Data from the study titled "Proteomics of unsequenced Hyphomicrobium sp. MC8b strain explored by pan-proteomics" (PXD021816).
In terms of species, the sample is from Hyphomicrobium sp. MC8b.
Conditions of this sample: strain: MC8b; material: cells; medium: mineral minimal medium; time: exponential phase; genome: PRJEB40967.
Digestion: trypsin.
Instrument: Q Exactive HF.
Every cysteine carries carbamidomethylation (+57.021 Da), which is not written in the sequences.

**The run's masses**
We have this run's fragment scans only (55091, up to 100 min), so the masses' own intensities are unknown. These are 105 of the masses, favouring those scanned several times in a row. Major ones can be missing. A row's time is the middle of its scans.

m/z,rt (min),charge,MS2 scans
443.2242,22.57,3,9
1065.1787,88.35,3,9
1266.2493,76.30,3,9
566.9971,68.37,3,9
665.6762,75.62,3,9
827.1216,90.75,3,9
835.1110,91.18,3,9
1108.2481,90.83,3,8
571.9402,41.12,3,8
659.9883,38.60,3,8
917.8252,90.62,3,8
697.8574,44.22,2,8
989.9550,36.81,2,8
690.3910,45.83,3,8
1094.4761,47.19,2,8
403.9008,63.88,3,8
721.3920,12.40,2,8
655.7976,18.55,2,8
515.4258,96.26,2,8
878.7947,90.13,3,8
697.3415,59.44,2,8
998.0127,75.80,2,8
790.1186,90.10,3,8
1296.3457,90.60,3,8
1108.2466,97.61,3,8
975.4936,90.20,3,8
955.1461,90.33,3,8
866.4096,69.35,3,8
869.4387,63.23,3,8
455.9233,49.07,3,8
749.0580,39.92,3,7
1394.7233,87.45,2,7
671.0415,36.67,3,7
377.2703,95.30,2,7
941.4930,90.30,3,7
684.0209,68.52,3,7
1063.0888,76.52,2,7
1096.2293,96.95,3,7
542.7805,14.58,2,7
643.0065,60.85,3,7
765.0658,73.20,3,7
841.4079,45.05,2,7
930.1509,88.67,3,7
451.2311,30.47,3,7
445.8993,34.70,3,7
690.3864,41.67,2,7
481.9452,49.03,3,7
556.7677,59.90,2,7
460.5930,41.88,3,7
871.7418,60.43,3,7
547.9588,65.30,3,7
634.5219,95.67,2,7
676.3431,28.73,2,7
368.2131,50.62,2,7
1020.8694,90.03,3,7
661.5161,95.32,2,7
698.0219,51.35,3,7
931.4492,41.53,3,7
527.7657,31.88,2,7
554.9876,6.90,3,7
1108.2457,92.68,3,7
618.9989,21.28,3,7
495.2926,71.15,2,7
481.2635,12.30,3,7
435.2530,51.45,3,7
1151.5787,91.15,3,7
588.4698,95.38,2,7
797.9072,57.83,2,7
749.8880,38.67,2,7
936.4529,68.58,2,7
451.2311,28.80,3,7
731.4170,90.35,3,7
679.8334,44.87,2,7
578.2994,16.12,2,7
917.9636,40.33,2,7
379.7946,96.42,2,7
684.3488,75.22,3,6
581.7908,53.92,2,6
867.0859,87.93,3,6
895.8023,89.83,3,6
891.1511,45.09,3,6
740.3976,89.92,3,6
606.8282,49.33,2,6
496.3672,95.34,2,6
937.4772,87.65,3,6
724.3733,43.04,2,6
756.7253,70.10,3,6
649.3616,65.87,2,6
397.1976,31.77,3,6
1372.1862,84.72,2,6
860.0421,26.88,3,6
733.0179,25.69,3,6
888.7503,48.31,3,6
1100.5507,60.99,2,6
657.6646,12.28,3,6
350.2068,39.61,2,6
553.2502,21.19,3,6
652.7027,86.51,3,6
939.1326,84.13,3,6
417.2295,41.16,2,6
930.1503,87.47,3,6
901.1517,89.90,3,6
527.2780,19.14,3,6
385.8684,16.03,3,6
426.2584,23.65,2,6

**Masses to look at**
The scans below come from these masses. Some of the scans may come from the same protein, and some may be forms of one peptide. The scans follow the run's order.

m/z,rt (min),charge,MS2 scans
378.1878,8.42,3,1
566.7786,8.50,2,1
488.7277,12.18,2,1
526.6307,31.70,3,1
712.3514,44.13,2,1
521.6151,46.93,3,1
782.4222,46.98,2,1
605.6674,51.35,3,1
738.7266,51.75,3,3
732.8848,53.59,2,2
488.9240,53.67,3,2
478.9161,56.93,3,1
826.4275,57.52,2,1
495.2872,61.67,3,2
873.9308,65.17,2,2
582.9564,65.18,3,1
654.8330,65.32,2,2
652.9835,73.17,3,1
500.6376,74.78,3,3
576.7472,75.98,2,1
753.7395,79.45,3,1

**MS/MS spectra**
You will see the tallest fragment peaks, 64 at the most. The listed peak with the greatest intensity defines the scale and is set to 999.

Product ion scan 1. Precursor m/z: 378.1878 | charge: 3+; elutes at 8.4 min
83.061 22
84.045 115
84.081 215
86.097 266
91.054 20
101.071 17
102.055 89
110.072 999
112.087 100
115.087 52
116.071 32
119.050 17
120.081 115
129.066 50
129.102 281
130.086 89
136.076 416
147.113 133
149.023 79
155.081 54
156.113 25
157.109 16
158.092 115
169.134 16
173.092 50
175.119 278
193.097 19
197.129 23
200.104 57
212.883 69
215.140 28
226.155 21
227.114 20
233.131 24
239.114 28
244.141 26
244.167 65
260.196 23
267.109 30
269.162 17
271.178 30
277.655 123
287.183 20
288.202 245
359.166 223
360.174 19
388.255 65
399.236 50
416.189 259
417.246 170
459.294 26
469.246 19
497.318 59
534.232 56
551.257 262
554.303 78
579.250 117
Candidate peptides:
1) RSDGYHELR, probability 0.99
From: 4-diphosphocytidyl-2-C-methyl-D-erythritol kinase (ispE, A0A1I7NQE9, Hyphomicrobium facile)
Assigned peaks: {"110.072": "imm(H)", "136.076": "imm(Y)", "175.119": "y_1", "86.097": "imm(L/I)", "551.257": "a_5", "416.189": "b_4", "288.202": "y_2", "359.166": "b_3", "417.246": "y_3", "277.655": "y_4 2+", "579.250": "b_5", "158.092": "y_1-NH3", "84.045": "imm(E-H2O)", "112.087": "imm(R-NH3)", "102.055": "imm(E)", "554.303": "y_4", "399.236": "y_3-H2O", "267.109": "internal HE", "271.178": "y_2-NH3", "239.114": "internal HE-CO", "244.141": "b_2", "227.114": "b_2-NH3", "157.109": "y_1-H2O"}

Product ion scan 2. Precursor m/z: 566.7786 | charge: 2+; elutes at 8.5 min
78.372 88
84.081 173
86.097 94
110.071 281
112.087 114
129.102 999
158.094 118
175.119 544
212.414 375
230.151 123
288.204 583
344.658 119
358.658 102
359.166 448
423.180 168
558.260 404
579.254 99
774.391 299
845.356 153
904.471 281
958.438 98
Same neutral mass as scan 1, in a different charge state and at about the same time. Shared peaks include scan 1's b_3, b_5, y_1 and y_2.
Candidate peptides:
1) RSDGYHELR, probability 0.99
From: 4-diphosphocytidyl-2-C-methyl-D-erythritol kinase (ispE, A0A1I7NQE9, Hyphomicrobium facile)
Assigned peaks: {"288.204": "y_2", "175.119": "y_1", "359.166": "b_3", "558.260": "precursor-NH3 2+", "774.391": "y_6", "110.071": "imm(H)", "423.180": "b_7 2+", "845.356": "b_7", "158.094": "y_1-NH3", "112.087": "imm(R-NH3)", "358.658": "b_6 2+", "579.254": "b_5", "958.438": "b_8", "86.097": "imm(L/I)"}

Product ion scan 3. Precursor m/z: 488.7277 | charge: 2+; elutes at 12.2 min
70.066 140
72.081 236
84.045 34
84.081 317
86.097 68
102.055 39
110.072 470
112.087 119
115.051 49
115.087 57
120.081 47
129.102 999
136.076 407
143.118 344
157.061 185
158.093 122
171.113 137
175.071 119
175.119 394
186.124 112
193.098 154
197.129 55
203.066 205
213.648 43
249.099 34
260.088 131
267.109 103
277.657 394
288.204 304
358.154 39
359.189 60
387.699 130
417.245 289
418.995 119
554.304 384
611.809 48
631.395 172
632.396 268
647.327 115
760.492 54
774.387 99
Against scan 1, this peptide measures about 156.10 Da lighter. The peaks in common include that scan's y_1, y_2, y_3, y_4 and y_4 2+. Shifted by that mass: that scan's b_3 to 203.066 (b_2 here), b_4 to 260.088 (b_3 here).
Candidate peptides:
1) SDGYHELR, probability 0.99
From: 4-diphosphocytidyl-2-C-methyl-D-erythritol kinase (ispE, A0A1I7NQE9, Hyphomicrobium facile)
Assigned peaks: {"110.072": "imm(H)", "136.076": "imm(Y)", "175.119": "y_1", "277.657": "y_4 2+", "554.304": "y_4", "288.204": "y_2", "417.245": "y_3", "203.066": "b_2", "260.088": "b_3", "387.699": "y_6 2+", "158.093": "y_1-NH3", "112.087": "imm(R-NH3)", "175.071": "a_2", "267.109": "internal HE", "774.387": "y_6", "86.097": "imm(L/I)", "359.189": "y_5 2+", "102.055": "imm(E)", "358.154": "internal GYH", "249.099": "internal HE-H2O", "84.045": "imm(E-H2O)"}

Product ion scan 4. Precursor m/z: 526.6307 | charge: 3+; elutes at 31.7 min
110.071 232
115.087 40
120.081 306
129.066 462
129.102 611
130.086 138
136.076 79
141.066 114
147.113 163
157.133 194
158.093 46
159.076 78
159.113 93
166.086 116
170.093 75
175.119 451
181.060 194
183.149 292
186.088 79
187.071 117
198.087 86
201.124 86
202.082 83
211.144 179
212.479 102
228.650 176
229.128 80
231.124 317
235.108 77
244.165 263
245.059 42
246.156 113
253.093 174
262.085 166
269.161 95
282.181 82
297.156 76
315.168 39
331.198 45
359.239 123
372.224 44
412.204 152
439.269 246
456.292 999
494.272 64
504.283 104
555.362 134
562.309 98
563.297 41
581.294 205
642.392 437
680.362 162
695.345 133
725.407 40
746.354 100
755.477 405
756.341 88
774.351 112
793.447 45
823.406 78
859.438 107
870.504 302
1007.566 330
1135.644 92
Candidate peptides:
1) GAGGSIKHDISVPIAR, probability 0.99
From: FAD linked oxidase (HYPDE_39448, N0B951, Hyphomicrobium denitrificans)
Assigned peaks: {"456.292": "y_4", "129.066": "b_2", "175.119": "y_1", "642.392": "y_6", "755.477": "y_7", "1007.566": "y_9", "870.504": "y_8", "183.149": "internal PI-CO", "439.269": "y_4-NH3", "110.071": "imm(H)", "211.144": "internal PI", "228.650": "y_4 2+", "253.093": "internal HD", "412.204": "b_9 2+", "555.362": "y_5", "359.239": "y_3", "246.156": "y_2", "504.283": "y_9 2+", "1135.644": "y_10", "201.124": "internal SI", "202.082": "internal GGS", "282.181": "internal PIA", "229.128": "y_2-NH3", "186.088": "b_3", "823.406": "b_9", "494.272": "internal IKHD", "158.093": "a_3", "725.407": "y_14 2+", "315.168": "internal GGSI"}

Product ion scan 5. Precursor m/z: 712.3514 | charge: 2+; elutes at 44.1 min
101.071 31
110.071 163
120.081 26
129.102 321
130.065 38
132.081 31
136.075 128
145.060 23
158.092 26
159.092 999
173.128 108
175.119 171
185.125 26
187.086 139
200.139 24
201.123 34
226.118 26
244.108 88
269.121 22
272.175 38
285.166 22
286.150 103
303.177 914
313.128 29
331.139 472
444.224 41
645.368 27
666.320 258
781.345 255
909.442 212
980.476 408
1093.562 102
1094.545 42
Candidate peptides:
1) SGWLAKDTFDQR, probability 0.99
From: Membrane fusion protein, multidrug efflux system (SAMN04488557_3195, A0A1I7NSA7, Hyphomicrobium facile)
Assigned peaks: {"159.092": "imm(W)", "303.177": "y_2", "331.139": "b_3", "980.476": "y_8", "666.320": "y_5", "781.345": "y_6", "909.442": "y_7", "175.119": "y_1", "286.150": "y_2-NH3", "1093.562": "y_9", "244.108": "internal GW", "444.224": "b_4", "101.071": "imm(Q)", "313.128": "b_3-H2O", "120.081": "imm(F)", "158.092": "y_1-NH3", "200.139": "internal AK", "145.060": "b_2", "285.166": "y_2-H2O"}

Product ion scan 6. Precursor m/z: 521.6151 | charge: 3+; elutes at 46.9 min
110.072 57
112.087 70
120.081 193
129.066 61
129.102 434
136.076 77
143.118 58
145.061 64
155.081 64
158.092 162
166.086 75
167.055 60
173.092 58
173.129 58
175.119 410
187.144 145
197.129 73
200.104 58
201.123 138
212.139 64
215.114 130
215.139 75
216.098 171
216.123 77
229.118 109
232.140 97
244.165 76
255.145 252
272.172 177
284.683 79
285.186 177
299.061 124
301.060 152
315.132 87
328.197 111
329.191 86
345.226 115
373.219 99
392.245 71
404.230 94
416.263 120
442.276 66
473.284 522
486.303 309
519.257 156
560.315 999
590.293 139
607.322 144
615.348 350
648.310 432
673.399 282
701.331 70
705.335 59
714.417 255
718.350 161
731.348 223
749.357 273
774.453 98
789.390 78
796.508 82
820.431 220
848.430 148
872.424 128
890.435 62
Candidate peptides:
1) KFQDAQATLSGALGR, probability 0.99
From: a variant or close relative of LemA family protein (HYPDE_41403, N0B8K9, Hyphomicrobium denitrificans)
Assigned peaks: {"560.315": "y_6", "473.284": "y_5", "175.119": "y_1", "673.399": "y_7", "120.081": "imm(F)", "216.098": "internal SGA", "158.092": "y_1-NH3", "718.350": "b_6", "519.257": "b_4", "187.144": "internal TL-CO", "590.293": "b_5", "201.123": "internal LS", "215.114": "y_2-NH3", "872.424": "b_8-H2O", "416.263": "y_4", "345.226": "y_3", "328.197": "y_3-NH3", "774.453": "y_8", "232.140": "y_2", "404.230": "b_3", "315.132": "internal QDA", "789.390": "b_7", "215.139": "internal TL", "197.129": "internal TL-H2O", "112.087": "imm(R-NH3)", "701.331": "b_6-NH3", "155.081": "internal AT-H2O", "145.061": "internal SG", "890.435": "b_8", "129.066": "internal GA", "173.092": "internal AT", "200.104": "internal AQ", "173.129": "internal LS-CO"}

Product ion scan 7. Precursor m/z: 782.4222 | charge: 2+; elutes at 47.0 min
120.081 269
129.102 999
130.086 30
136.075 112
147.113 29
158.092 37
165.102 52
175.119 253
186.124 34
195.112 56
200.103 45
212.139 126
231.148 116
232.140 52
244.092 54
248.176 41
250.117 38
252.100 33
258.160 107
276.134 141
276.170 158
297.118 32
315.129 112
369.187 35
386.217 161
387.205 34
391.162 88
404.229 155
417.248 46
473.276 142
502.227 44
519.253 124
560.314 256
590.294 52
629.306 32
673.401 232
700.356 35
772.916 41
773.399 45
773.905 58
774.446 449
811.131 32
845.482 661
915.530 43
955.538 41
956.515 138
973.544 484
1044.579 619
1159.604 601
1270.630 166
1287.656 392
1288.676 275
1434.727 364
Candidate peptides:
1) KFQDAQATLSGALGR with an M+1 precursor, probability 0.99
From: a variant or close relative of LemA family protein (HYPDE_41403, N0B8K9, Hyphomicrobium denitrificans)
Assigned peaks: {"845.482": "y_9", "1044.579": "y_11", "1159.604": "y_12", "973.544": "y_10", "774.446": "y_8", "1287.656": "y_13", "1434.727": "y_14", "120.081": "imm(F)", "560.314": "y_6", "175.119": "y_1", "673.401": "y_7", "1270.630": "y_13-NH3", "386.217": "b_3-H2O", "276.170": "b_2", "404.229": "b_3", "276.134": "internal FQ", "956.515": "y_10-NH3", "519.253": "b_4", "315.129": "internal QDA", "258.160": "b_2-H2O", "391.162": "internal FQD", "773.905": "precursor-NH3 2+ iso1", "244.092": "internal QD", "590.294": "b_5", "232.140": "y_2", "200.103": "internal AQ", "773.399": "precursor-NH3 2+", "502.227": "b_4-NH3", "248.176": "a_2", "772.916": "precursor-H2O 2+", "955.538": "y_10-H2O", "158.092": "y_1-NH3", "387.205": "b_3-NH3"}

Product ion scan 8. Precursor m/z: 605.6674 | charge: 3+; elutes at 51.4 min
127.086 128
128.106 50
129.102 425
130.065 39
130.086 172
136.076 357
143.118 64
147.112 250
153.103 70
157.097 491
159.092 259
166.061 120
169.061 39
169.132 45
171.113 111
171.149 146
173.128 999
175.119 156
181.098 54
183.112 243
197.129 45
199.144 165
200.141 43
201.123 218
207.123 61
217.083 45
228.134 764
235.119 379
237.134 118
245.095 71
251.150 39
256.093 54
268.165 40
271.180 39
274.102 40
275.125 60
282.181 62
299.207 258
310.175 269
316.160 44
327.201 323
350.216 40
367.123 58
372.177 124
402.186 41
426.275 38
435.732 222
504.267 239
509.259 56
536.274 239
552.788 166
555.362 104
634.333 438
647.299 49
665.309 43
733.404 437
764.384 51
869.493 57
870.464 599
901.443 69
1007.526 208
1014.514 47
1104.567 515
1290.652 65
Candidate peptides:
1) VGAVVVWPHHVGMITGR, probability 0.99
From: Peptidase C51 domain-containing protein (HYPDE_39853, N0B7M2, Hyphomicrobium denitrificans)
Assigned peaks: {"228.134": "b_3", "870.464": "y_8", "1104.567": "y_10", "157.097": "b_2", "634.333": "y_6", "733.404": "y_7", "129.102": "a_2", "235.119": "internal PH", "327.201": "b_4", "159.092": "imm(W)", "299.207": "a_4", "504.267": "y_9 2+", "435.732": "y_8 2+", "1007.526": "y_9", "552.788": "y_10 2+", "199.144": "internal VV", "175.119": "y_1", "171.149": "internal VV-CO", "372.177": "internal PHH", "237.134": "internal HV", "171.113": "internal AV", "1290.652": "y_11", "143.118": "internal AV-CO", "207.123": "internal PH-CO", "275.125": "internal HH", "316.160": "y_3-NH3", "200.141": "a_3", "426.275": "b_5"}

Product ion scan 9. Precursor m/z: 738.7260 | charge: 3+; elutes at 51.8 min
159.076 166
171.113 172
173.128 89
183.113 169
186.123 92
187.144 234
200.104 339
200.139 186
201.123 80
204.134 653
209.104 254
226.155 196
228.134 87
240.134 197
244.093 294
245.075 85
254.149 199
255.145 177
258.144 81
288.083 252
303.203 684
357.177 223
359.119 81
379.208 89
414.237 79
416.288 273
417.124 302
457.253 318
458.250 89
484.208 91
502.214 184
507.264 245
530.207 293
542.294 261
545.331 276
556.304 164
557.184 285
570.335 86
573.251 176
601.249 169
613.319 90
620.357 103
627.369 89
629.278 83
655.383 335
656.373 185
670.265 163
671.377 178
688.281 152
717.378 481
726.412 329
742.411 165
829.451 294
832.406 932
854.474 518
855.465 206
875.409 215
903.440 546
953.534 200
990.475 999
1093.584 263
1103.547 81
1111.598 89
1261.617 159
Candidate peptides:
1) QIARIT(fo)IEGTISEDRDQLK, probability 0.30
2) another sequence or form, probability 0.70
Assigned peaks: {"990.475": "y_8", "903.440": "y_7", "1093.584": "b_10-H2O", "953.534": "b_8", "556.304": "b_10 2+", "1261.617": "y_11", "1111.598": "b_10", "1103.547": "y_9"}

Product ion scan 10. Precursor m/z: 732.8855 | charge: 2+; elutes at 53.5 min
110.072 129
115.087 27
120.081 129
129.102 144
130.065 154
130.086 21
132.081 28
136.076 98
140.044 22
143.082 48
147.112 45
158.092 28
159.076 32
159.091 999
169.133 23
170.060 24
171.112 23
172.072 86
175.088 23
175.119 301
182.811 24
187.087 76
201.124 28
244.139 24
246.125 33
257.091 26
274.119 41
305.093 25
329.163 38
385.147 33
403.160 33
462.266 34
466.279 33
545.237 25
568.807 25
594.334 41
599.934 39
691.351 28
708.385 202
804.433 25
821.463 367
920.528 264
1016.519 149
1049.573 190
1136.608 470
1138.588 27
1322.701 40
Candidate peptides:
1) AAWSEVLNQYKR, probability 0.99
From: LemA family protein (HYPDE_41403, N0B8K9, Hyphomicrobium denitrificans)
Assigned peaks: {"159.091": "imm(W)", "1136.608": "y_9", "821.463": "y_6", "175.119": "y_1", "920.528": "y_7", "708.385": "y_5", "1049.573": "y_8", "136.076": "imm(Y)", "143.082": "b_2", "274.119": "internal WS", "594.334": "y_4", "1322.701": "y_10", "329.163": "b_3", "246.125": "internal WS-CO", "403.160": "internal WSE", "466.279": "y_3", "691.351": "y_5-NH3", "158.092": "y_1-NH3", "115.087": "a_2", "545.237": "b_5", "568.807": "y_9 2+", "804.433": "y_6-NH3"}

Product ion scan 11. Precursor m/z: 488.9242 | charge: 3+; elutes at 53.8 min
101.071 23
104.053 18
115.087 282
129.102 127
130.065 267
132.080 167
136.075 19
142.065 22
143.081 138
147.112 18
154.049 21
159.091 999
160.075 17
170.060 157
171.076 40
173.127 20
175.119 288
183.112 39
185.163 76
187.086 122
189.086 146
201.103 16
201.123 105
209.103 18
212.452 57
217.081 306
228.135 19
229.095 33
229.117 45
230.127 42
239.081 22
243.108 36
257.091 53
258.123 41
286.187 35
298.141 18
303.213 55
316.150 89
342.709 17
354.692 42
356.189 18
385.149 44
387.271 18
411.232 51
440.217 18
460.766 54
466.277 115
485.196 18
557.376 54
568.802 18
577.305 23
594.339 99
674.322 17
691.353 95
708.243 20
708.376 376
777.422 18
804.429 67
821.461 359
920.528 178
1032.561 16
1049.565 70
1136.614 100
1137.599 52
The same neutral mass as scan 10, in a different charge state and at about the same time. Shared peaks include that scan's y_3, y_4, y_5, y_6, y_7, y_8, y_9 and y_9 2+.
Candidate peptides:
1) AAWSEVLNQYKR, probability 0.99
From: LemA family protein (HYPDE_41403, N0B8K9, Hyphomicrobium denitrificans)
Assigned peaks: {"159.091": "imm(W)", "708.376": "y_5", "821.461": "y_6", "217.081": "internal SE", "175.119": "y_1", "115.087": "a_2", "920.528": "y_7", "189.086": "internal SE-CO", "143.081": "b_2", "466.277": "y_3", "201.123": "internal EV-CO", "1136.614": "y_9", "594.339": "y_4", "691.353": "y_5-NH3", "316.150": "internal SEV", "1049.565": "y_8", "804.429": "y_6-NH3", "303.213": "y_2", "460.766": "y_7 2+", "411.232": "y_6 2+", "229.117": "internal EV", "230.127": "internal AW-CO", "354.692": "y_5 2+", "258.123": "internal AW", "243.108": "internal NQ", "286.187": "y_2-NH3", "577.305": "y_4-NH3", "101.071": "imm(Q)", "136.075": "imm(Y)", "228.135": "internal LN", "298.141": "internal SEV-H2O", "356.189": "internal LNQ", "568.802": "y_9 2+"}

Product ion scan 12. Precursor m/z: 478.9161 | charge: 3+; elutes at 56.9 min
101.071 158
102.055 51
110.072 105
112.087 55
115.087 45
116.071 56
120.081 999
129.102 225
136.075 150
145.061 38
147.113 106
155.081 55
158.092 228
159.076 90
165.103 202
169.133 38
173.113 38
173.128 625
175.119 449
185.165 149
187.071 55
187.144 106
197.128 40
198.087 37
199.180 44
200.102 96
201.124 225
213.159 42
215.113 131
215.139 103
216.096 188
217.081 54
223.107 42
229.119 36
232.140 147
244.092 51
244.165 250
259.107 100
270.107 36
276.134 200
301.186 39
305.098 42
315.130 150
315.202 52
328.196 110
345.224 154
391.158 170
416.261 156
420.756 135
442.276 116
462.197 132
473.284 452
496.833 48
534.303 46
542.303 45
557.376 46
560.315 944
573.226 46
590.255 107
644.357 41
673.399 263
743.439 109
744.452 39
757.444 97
Against scan 6, this peptide measures about 128.10 Da lighter. Shared peaks include that scan's y_1, y_2, y_3, y_4, y_5, y_6 and y_7. Moved by the same mass: scan 6's b_3 to 276.134 (b_2 here), b_4 to 391.158 (b_3 here), b_5 to 462.197 (b_4 here), b_6 to 590.255 (b_5 here).
Candidate peptides:
1) FQDAQATLSGALGR, probability 0.99
From: a variant or close relative of LemA family protein (HYPDE_41403, N0B8K9, Hyphomicrobium denitrificans)
Assigned peaks: {"120.081": "imm(F)", "560.315": "y_6", "173.128": "internal LS-CO", "473.284": "y_5", "175.119": "y_1", "673.399": "y_7", "158.092": "y_1-NH3", "201.124": "internal LS", "276.134": "b_2", "216.096": "internal SGA", "391.158": "b_3", "101.071": "imm(Q)", "416.261": "y_4", "345.224": "y_3", "315.130": "internal QDA", "232.140": "y_2", "462.197": "b_4", "215.113": "y_2-NH3", "328.196": "y_3-NH3", "590.255": "b_5", "187.144": "internal TL-CO", "215.139": "internal TL", "259.107": "b_2-NH3", "200.102": "internal AQ", "159.076": "internal DA-CO", "112.087": "imm(R-NH3)", "187.071": "internal DA", "244.092": "internal QD", "573.226": "b_5-NH3", "542.303": "y_6-H2O", "197.128": "internal TL-H2O", "173.113": "y_3 2+", "145.061": "internal SG", "198.087": "internal SGA-H2O"}

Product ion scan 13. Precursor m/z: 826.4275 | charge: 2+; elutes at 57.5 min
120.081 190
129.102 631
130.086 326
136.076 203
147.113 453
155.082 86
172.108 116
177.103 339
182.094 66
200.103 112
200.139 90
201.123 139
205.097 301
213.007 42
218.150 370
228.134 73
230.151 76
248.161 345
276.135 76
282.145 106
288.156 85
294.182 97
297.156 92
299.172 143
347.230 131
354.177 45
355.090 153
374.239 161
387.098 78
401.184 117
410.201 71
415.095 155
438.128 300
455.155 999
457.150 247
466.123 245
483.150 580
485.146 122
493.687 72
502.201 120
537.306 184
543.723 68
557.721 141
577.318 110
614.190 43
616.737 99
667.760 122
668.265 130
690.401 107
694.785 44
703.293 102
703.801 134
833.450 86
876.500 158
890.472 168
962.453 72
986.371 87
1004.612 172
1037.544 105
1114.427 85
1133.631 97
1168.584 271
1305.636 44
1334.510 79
Candidate peptides: unknown

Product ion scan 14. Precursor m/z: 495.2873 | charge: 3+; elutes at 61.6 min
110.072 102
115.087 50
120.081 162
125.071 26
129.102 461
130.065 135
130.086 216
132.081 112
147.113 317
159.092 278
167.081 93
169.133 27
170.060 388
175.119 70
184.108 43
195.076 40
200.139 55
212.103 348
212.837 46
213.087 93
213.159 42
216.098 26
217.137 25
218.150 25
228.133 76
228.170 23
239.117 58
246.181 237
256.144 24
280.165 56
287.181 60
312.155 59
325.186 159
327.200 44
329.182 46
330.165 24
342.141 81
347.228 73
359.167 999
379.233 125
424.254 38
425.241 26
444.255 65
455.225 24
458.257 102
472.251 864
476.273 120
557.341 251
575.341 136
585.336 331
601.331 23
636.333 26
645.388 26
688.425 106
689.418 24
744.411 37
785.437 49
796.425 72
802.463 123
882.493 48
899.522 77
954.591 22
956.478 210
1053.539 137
Candidate peptides:
1) RSDLIPNLVE(me)SVK, probability 0.55
2) another sequence or form, probability 0.45
From: LemA family protein (HYPDE_41403, N0B8K9, Hyphomicrobium denitrificans), if the peptide is right
Assigned peaks: {"359.167": "b_3", "472.251": "b_4", "129.102": "y_1-H2O", "212.103": "internal PN", "585.336": "b_5", "147.113": "y_1", "557.341": "a_5", "246.181": "y_2", "130.086": "y_1-NH3", "325.186": "internal IPN", "575.341": "y_5", "802.463": "y_7", "476.273": "y_4", "688.425": "y_6", "458.257": "y_4-H2O", "342.141": "b_3-NH3", "899.522": "y_8", "228.133": "internal NL", "796.425": "b_7", "444.255": "a_4", "312.155": "internal VE(me)S-H2O", "200.139": "internal NL-CO", "785.437": "y_7-NH3", "882.493": "y_8-NH3", "327.200": "internal NLV", "184.108": "internal PN-CO", "213.159": "internal LV", "424.254": "internal PNLV", "330.165": "internal VE(me)S", "455.225": "b_4-NH3", "228.170": "y_2-H2O"}

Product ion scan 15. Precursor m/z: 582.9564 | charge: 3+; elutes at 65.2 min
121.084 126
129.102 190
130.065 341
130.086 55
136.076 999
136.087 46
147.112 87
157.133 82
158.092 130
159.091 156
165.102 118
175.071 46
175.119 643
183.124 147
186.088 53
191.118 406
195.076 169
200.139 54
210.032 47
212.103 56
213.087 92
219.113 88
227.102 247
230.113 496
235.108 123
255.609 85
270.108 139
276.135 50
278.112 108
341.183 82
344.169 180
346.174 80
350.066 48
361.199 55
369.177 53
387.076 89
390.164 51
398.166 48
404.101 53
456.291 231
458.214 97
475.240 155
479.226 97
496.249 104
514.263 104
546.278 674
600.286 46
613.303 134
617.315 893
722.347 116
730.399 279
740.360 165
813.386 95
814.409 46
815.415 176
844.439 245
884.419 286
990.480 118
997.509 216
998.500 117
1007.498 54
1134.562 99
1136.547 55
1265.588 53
Candidate peptides:
1) TQLGGGPEYNLAANWR, probability 0.99
From: Peptidase C51 domain-containing protein (HYPDE_39853, N0B7M2, Hyphomicrobium denitrificans)
Assigned peaks: {"136.076": "imm(Y)", "617.315": "y_5", "546.278": "y_4", "175.119": "y_1", "230.113": "b_2", "730.399": "y_6", "227.102": "internal PE", "844.439": "y_7", "344.169": "y_2-NH3", "740.360": "b_8", "159.091": "imm(W)", "475.240": "y_3", "158.092": "y_1-NH3", "990.480": "y_8-NH3", "722.347": "b_8-H2O", "278.112": "internal YN", "496.249": "b_6-H2O", "514.263": "b_6", "458.214": "y_3-NH3", "213.087": "b_2-NH3", "212.103": "b_2-H2O", "1136.547": "y_9", "361.199": "y_2", "1007.498": "y_8", "186.088": "internal AN", "390.164": "internal PEY", "814.409": "y_15-H2O 2+", "600.286": "y_5-NH3"}

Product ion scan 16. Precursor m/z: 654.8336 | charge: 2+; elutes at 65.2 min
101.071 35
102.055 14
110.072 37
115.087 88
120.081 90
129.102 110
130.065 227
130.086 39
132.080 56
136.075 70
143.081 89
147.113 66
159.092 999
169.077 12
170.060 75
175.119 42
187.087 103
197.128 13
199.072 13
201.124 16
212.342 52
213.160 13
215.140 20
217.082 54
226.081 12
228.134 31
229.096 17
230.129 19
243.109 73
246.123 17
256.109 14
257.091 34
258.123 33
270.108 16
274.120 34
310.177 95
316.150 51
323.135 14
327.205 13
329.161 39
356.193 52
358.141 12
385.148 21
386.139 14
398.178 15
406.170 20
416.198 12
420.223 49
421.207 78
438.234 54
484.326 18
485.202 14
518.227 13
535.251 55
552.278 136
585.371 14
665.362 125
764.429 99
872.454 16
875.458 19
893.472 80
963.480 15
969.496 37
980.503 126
Against scan 11, this peptide measures about 156.10 Da lighter. Recurring here: that scan's b_2. Shifted by that mass: scan 11's y_2 to 147.113 (y_1 here), y_3 to 310.177 (y_2 here), y_4 to 438.234 (y_3 here), y_5 to 552.278 (y_4 here), y_6 to 665.362 (y_5 here).
Candidate peptides:
1) AAWSEVLNQYK, probability 0.99
From: LemA family protein (HYPDE_41403, N0B8K9, Hyphomicrobium denitrificans)
Assigned peaks: {"159.092": "imm(W)", "552.278": "y_4", "980.503": "y_8", "665.362": "y_5", "129.102": "y_1-H2O", "764.429": "y_6", "310.177": "y_2", "143.081": "b_2", "115.087": "a_2", "893.472": "y_7", "421.207": "y_3-NH3", "243.109": "internal NQ", "136.075": "imm(Y)", "147.113": "y_1", "535.251": "y_4-NH3", "217.082": "internal SE", "438.234": "y_3", "356.193": "internal LNQ", "316.150": "internal SEV", "420.223": "y_3-H2O", "329.161": "b_3", "130.086": "y_1-NH3", "101.071": "imm(Q)", "274.120": "internal WS", "258.123": "internal AW", "228.134": "internal LN", "406.170": "internal NQY", "230.129": "internal AW-CO", "875.458": "y_7-H2O", "246.123": "internal WS-CO", "398.178": "b_4-H2O", "963.480": "y_8-NH3", "102.055": "imm(E)", "256.109": "internal WS-H2O", "327.205": "internal VLN", "199.072": "internal SE-H2O", "213.160": "internal VL"}

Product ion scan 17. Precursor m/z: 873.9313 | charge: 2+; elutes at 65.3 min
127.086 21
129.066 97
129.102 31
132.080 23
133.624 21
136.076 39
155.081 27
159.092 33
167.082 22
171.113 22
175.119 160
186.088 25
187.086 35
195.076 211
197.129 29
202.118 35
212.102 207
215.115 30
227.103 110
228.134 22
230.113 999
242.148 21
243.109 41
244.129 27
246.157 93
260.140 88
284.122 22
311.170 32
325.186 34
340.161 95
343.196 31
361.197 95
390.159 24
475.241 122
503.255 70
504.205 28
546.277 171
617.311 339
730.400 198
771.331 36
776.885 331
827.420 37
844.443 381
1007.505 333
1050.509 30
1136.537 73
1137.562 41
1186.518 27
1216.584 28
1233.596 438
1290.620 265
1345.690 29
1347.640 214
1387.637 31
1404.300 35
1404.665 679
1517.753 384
The same neutral mass as scan 15, at another charge and at about the same time. Recurring here: scan 15's y_2, y_3, y_4, y_5, y_6, y_7, y_8 and y_9.
Candidate peptides:
1) TQLGGGPEYNLAANWR, probability 0.99
From: Peptidase C51 domain-containing protein (HYPDE_39853, N0B7M2, Hyphomicrobium denitrificans)
Assigned peaks: {"230.113": "b_2", "1404.665": "y_13", "1233.596": "y_10", "1517.753": "y_14", "844.443": "y_7", "617.311": "y_5", "1007.505": "y_8", "1290.620": "y_11", "1347.640": "y_12", "212.102": "b_2-H2O", "730.400": "y_6", "546.277": "y_4", "175.119": "y_1", "475.241": "y_3", "227.103": "internal PE", "361.197": "y_2", "1136.537": "y_9", "136.076": "imm(Y)", "827.420": "y_7-NH3", "202.118": "a_2", "325.186": "b_3-H2O", "159.092": "imm(W)", "1387.637": "y_13-NH3", "343.196": "b_3", "504.205": "internal PEYN", "1216.584": "y_10-NH3", "155.081": "internal GP", "186.088": "internal AN", "228.134": "internal NL", "171.113": "internal LG", "284.122": "internal GPE", "242.148": "internal QL", "127.086": "internal GP-CO"}

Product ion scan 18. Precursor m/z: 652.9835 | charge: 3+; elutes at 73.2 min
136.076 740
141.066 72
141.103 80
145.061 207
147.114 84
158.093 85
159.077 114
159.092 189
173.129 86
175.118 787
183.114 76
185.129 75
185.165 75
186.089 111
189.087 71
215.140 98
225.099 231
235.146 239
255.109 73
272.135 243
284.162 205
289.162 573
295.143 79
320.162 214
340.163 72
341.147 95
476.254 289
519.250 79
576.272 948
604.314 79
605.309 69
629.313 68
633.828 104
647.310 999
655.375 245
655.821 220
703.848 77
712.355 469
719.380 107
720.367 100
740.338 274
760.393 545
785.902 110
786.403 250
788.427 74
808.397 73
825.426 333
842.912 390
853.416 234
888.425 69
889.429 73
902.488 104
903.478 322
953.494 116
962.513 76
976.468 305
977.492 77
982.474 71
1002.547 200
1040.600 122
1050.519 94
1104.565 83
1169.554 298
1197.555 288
Candidate peptides: unknown

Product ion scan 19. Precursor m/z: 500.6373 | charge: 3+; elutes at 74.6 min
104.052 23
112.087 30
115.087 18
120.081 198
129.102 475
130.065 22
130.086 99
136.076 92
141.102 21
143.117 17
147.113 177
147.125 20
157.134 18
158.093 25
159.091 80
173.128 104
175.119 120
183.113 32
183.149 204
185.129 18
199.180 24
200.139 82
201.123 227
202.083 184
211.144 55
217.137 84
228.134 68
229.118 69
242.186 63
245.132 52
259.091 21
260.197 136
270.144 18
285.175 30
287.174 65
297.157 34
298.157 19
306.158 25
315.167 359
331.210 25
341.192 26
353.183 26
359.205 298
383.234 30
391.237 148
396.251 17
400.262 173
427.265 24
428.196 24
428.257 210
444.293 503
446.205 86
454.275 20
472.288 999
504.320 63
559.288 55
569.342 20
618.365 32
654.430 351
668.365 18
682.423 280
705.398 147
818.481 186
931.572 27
Candidate peptides:
1) RTTIPILSNIMLK, probability 0.99
Assigned peaks: {"472.288": "b_4", "444.293": "a_4", "129.102": "y_1-H2O", "315.167": "internal LSN", "654.430": "a_6", "359.205": "b_3", "682.423": "b_6", "818.481": "y_7", "147.113": "y_1", "391.237": "y_3", "705.398": "y_6", "260.197": "y_2", "130.086": "y_1-NH3", "446.205": "internal SNIM", "228.134": "b_4-NH3 2+", "504.320": "y_4", "242.186": "y_2-H2O", "297.157": "internal LSN-H2O", "618.365": "y_5", "285.175": "b_5 2+", "112.087": "imm(R-NH3)", "931.572": "y_8", "341.192": "b_3-H2O", "331.210": "a_3", "104.052": "imm(M)", "569.342": "b_5", "454.275": "b_4-H2O"}

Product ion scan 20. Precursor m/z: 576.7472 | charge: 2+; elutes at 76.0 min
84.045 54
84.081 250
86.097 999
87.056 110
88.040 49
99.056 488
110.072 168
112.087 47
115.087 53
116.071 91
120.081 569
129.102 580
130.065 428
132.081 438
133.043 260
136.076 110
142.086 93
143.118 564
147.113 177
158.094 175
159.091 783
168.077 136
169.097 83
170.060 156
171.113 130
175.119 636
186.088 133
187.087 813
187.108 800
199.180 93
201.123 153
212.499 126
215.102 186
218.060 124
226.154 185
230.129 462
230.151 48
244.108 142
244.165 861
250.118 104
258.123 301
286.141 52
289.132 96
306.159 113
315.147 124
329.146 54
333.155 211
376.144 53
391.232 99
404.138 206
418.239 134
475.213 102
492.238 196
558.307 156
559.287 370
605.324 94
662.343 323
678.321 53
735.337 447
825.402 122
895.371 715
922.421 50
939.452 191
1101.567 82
Candidate peptides:
1) AWCGWWMR, probability 0.99
From: Peptidase C51 domain-containing protein (HYPDE_39853, N0B7M2, Hyphomicrobium denitrificans)
Assigned peaks: {"159.091": "imm(W)", "895.371": "y_6", "175.119": "y_1", "230.129": "a_2", "735.337": "y_5", "258.123": "b_2", "133.043": "imm(C(cam))", "404.138": "internal WCG", "492.238": "y_3", "158.094": "y_1-NH3", "306.159": "y_2", "475.213": "y_3-NH3", "289.132": "y_2-NH3", "678.321": "y_4", "112.087": "imm(R-NH3)"}

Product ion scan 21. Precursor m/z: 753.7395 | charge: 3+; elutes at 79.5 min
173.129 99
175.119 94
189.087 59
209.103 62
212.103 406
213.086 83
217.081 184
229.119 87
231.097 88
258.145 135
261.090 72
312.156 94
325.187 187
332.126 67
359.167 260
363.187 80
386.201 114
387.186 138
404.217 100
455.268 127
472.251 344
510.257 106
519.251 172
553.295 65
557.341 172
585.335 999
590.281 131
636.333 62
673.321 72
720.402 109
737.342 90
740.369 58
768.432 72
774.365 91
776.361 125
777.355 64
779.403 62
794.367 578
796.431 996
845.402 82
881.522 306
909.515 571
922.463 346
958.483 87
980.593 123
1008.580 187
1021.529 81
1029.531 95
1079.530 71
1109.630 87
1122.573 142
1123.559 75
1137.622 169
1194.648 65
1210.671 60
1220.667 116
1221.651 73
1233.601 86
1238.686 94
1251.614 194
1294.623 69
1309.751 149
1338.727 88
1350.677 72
Candidate peptides: unassigned

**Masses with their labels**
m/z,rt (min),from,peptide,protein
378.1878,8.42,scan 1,RSDGYHELR,ispE
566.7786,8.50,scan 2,RSDGYHELR,ispE
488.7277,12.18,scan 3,SDGYHELR,ispE
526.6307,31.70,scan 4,GAGGSIKHDISVPIAR,FAD linked oxidase (N0B951)
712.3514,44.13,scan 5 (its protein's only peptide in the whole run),SGWLAKDTFDQR,"Membrane fusion protein, multidrug efflux system (A0A1I7NSA7) (rests on one peptide)"
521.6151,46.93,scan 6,KFQDAQATLSGALGR,a variant or close relative of LemA family protein (N0B8K9)
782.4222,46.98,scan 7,KFQDAQATLSGALGR with an M+1 precursor,a variant or close relative of LemA family protein (N0B8K9)
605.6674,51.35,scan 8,VGAVVVWPHHVGMITGR,Peptidase C51 domain-containing protein (N0B7M2)
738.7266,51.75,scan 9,QIARIT(fo)IEGTISEDRDQLK (only a guess),-
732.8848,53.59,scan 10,AAWSEVLNQYKR,LemA family protein (N0B8K9)
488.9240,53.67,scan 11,AAWSEVLNQYKR,LemA family protein (N0B8K9)
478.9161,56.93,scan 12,FQDAQATLSGALGR,a variant or close relative of LemA family protein (N0B8K9)
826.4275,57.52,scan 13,unlabelled,-
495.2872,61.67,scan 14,RSDLIPNLVE(me)SVK (uncertain),"LemA family protein (N0B8K9), if the peptide is right"
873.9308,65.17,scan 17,TQLGGGPEYNLAANWR,Peptidase C51 domain-containing protein (N0B7M2)
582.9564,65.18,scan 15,TQLGGGPEYNLAANWR,Peptidase C51 domain-containing protein (N0B7M2)
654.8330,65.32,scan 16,AAWSEVLNQYK,LemA family protein (N0B8K9)
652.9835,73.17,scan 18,unlabelled,-
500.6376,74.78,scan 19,RTTIPILSNIMLK,-
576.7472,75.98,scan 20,AWCGWWMR,Peptidase C51 domain-containing protein (N0B7M2)
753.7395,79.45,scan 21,unlabelled,-

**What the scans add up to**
- Scans 1, 2 and 3: 2 peptides of 4-diphosphocytidyl-2-C-methyl-D-erythritol kinase (ispE, A0A1I7NQE9, Hyphomicrobium facile). These scans cover residues 22-30 of its 289 residues.
- Scans 6, 7, 10, 11, 12 and 16: 4 peptides of LemA family protein (HYPDE_41403, N0B8K9, Hyphomicrobium denitrificans) or of its close relatives. Scan 14 may belong here too.
- Scans 8, 15, 17 and 20: 3 peptides of Peptidase C51 domain-containing protein (HYPDE_39853, N0B7M2, Hyphomicrobium denitrificans). These scans cover residues 112-135 and 145-161 of its 193 residues.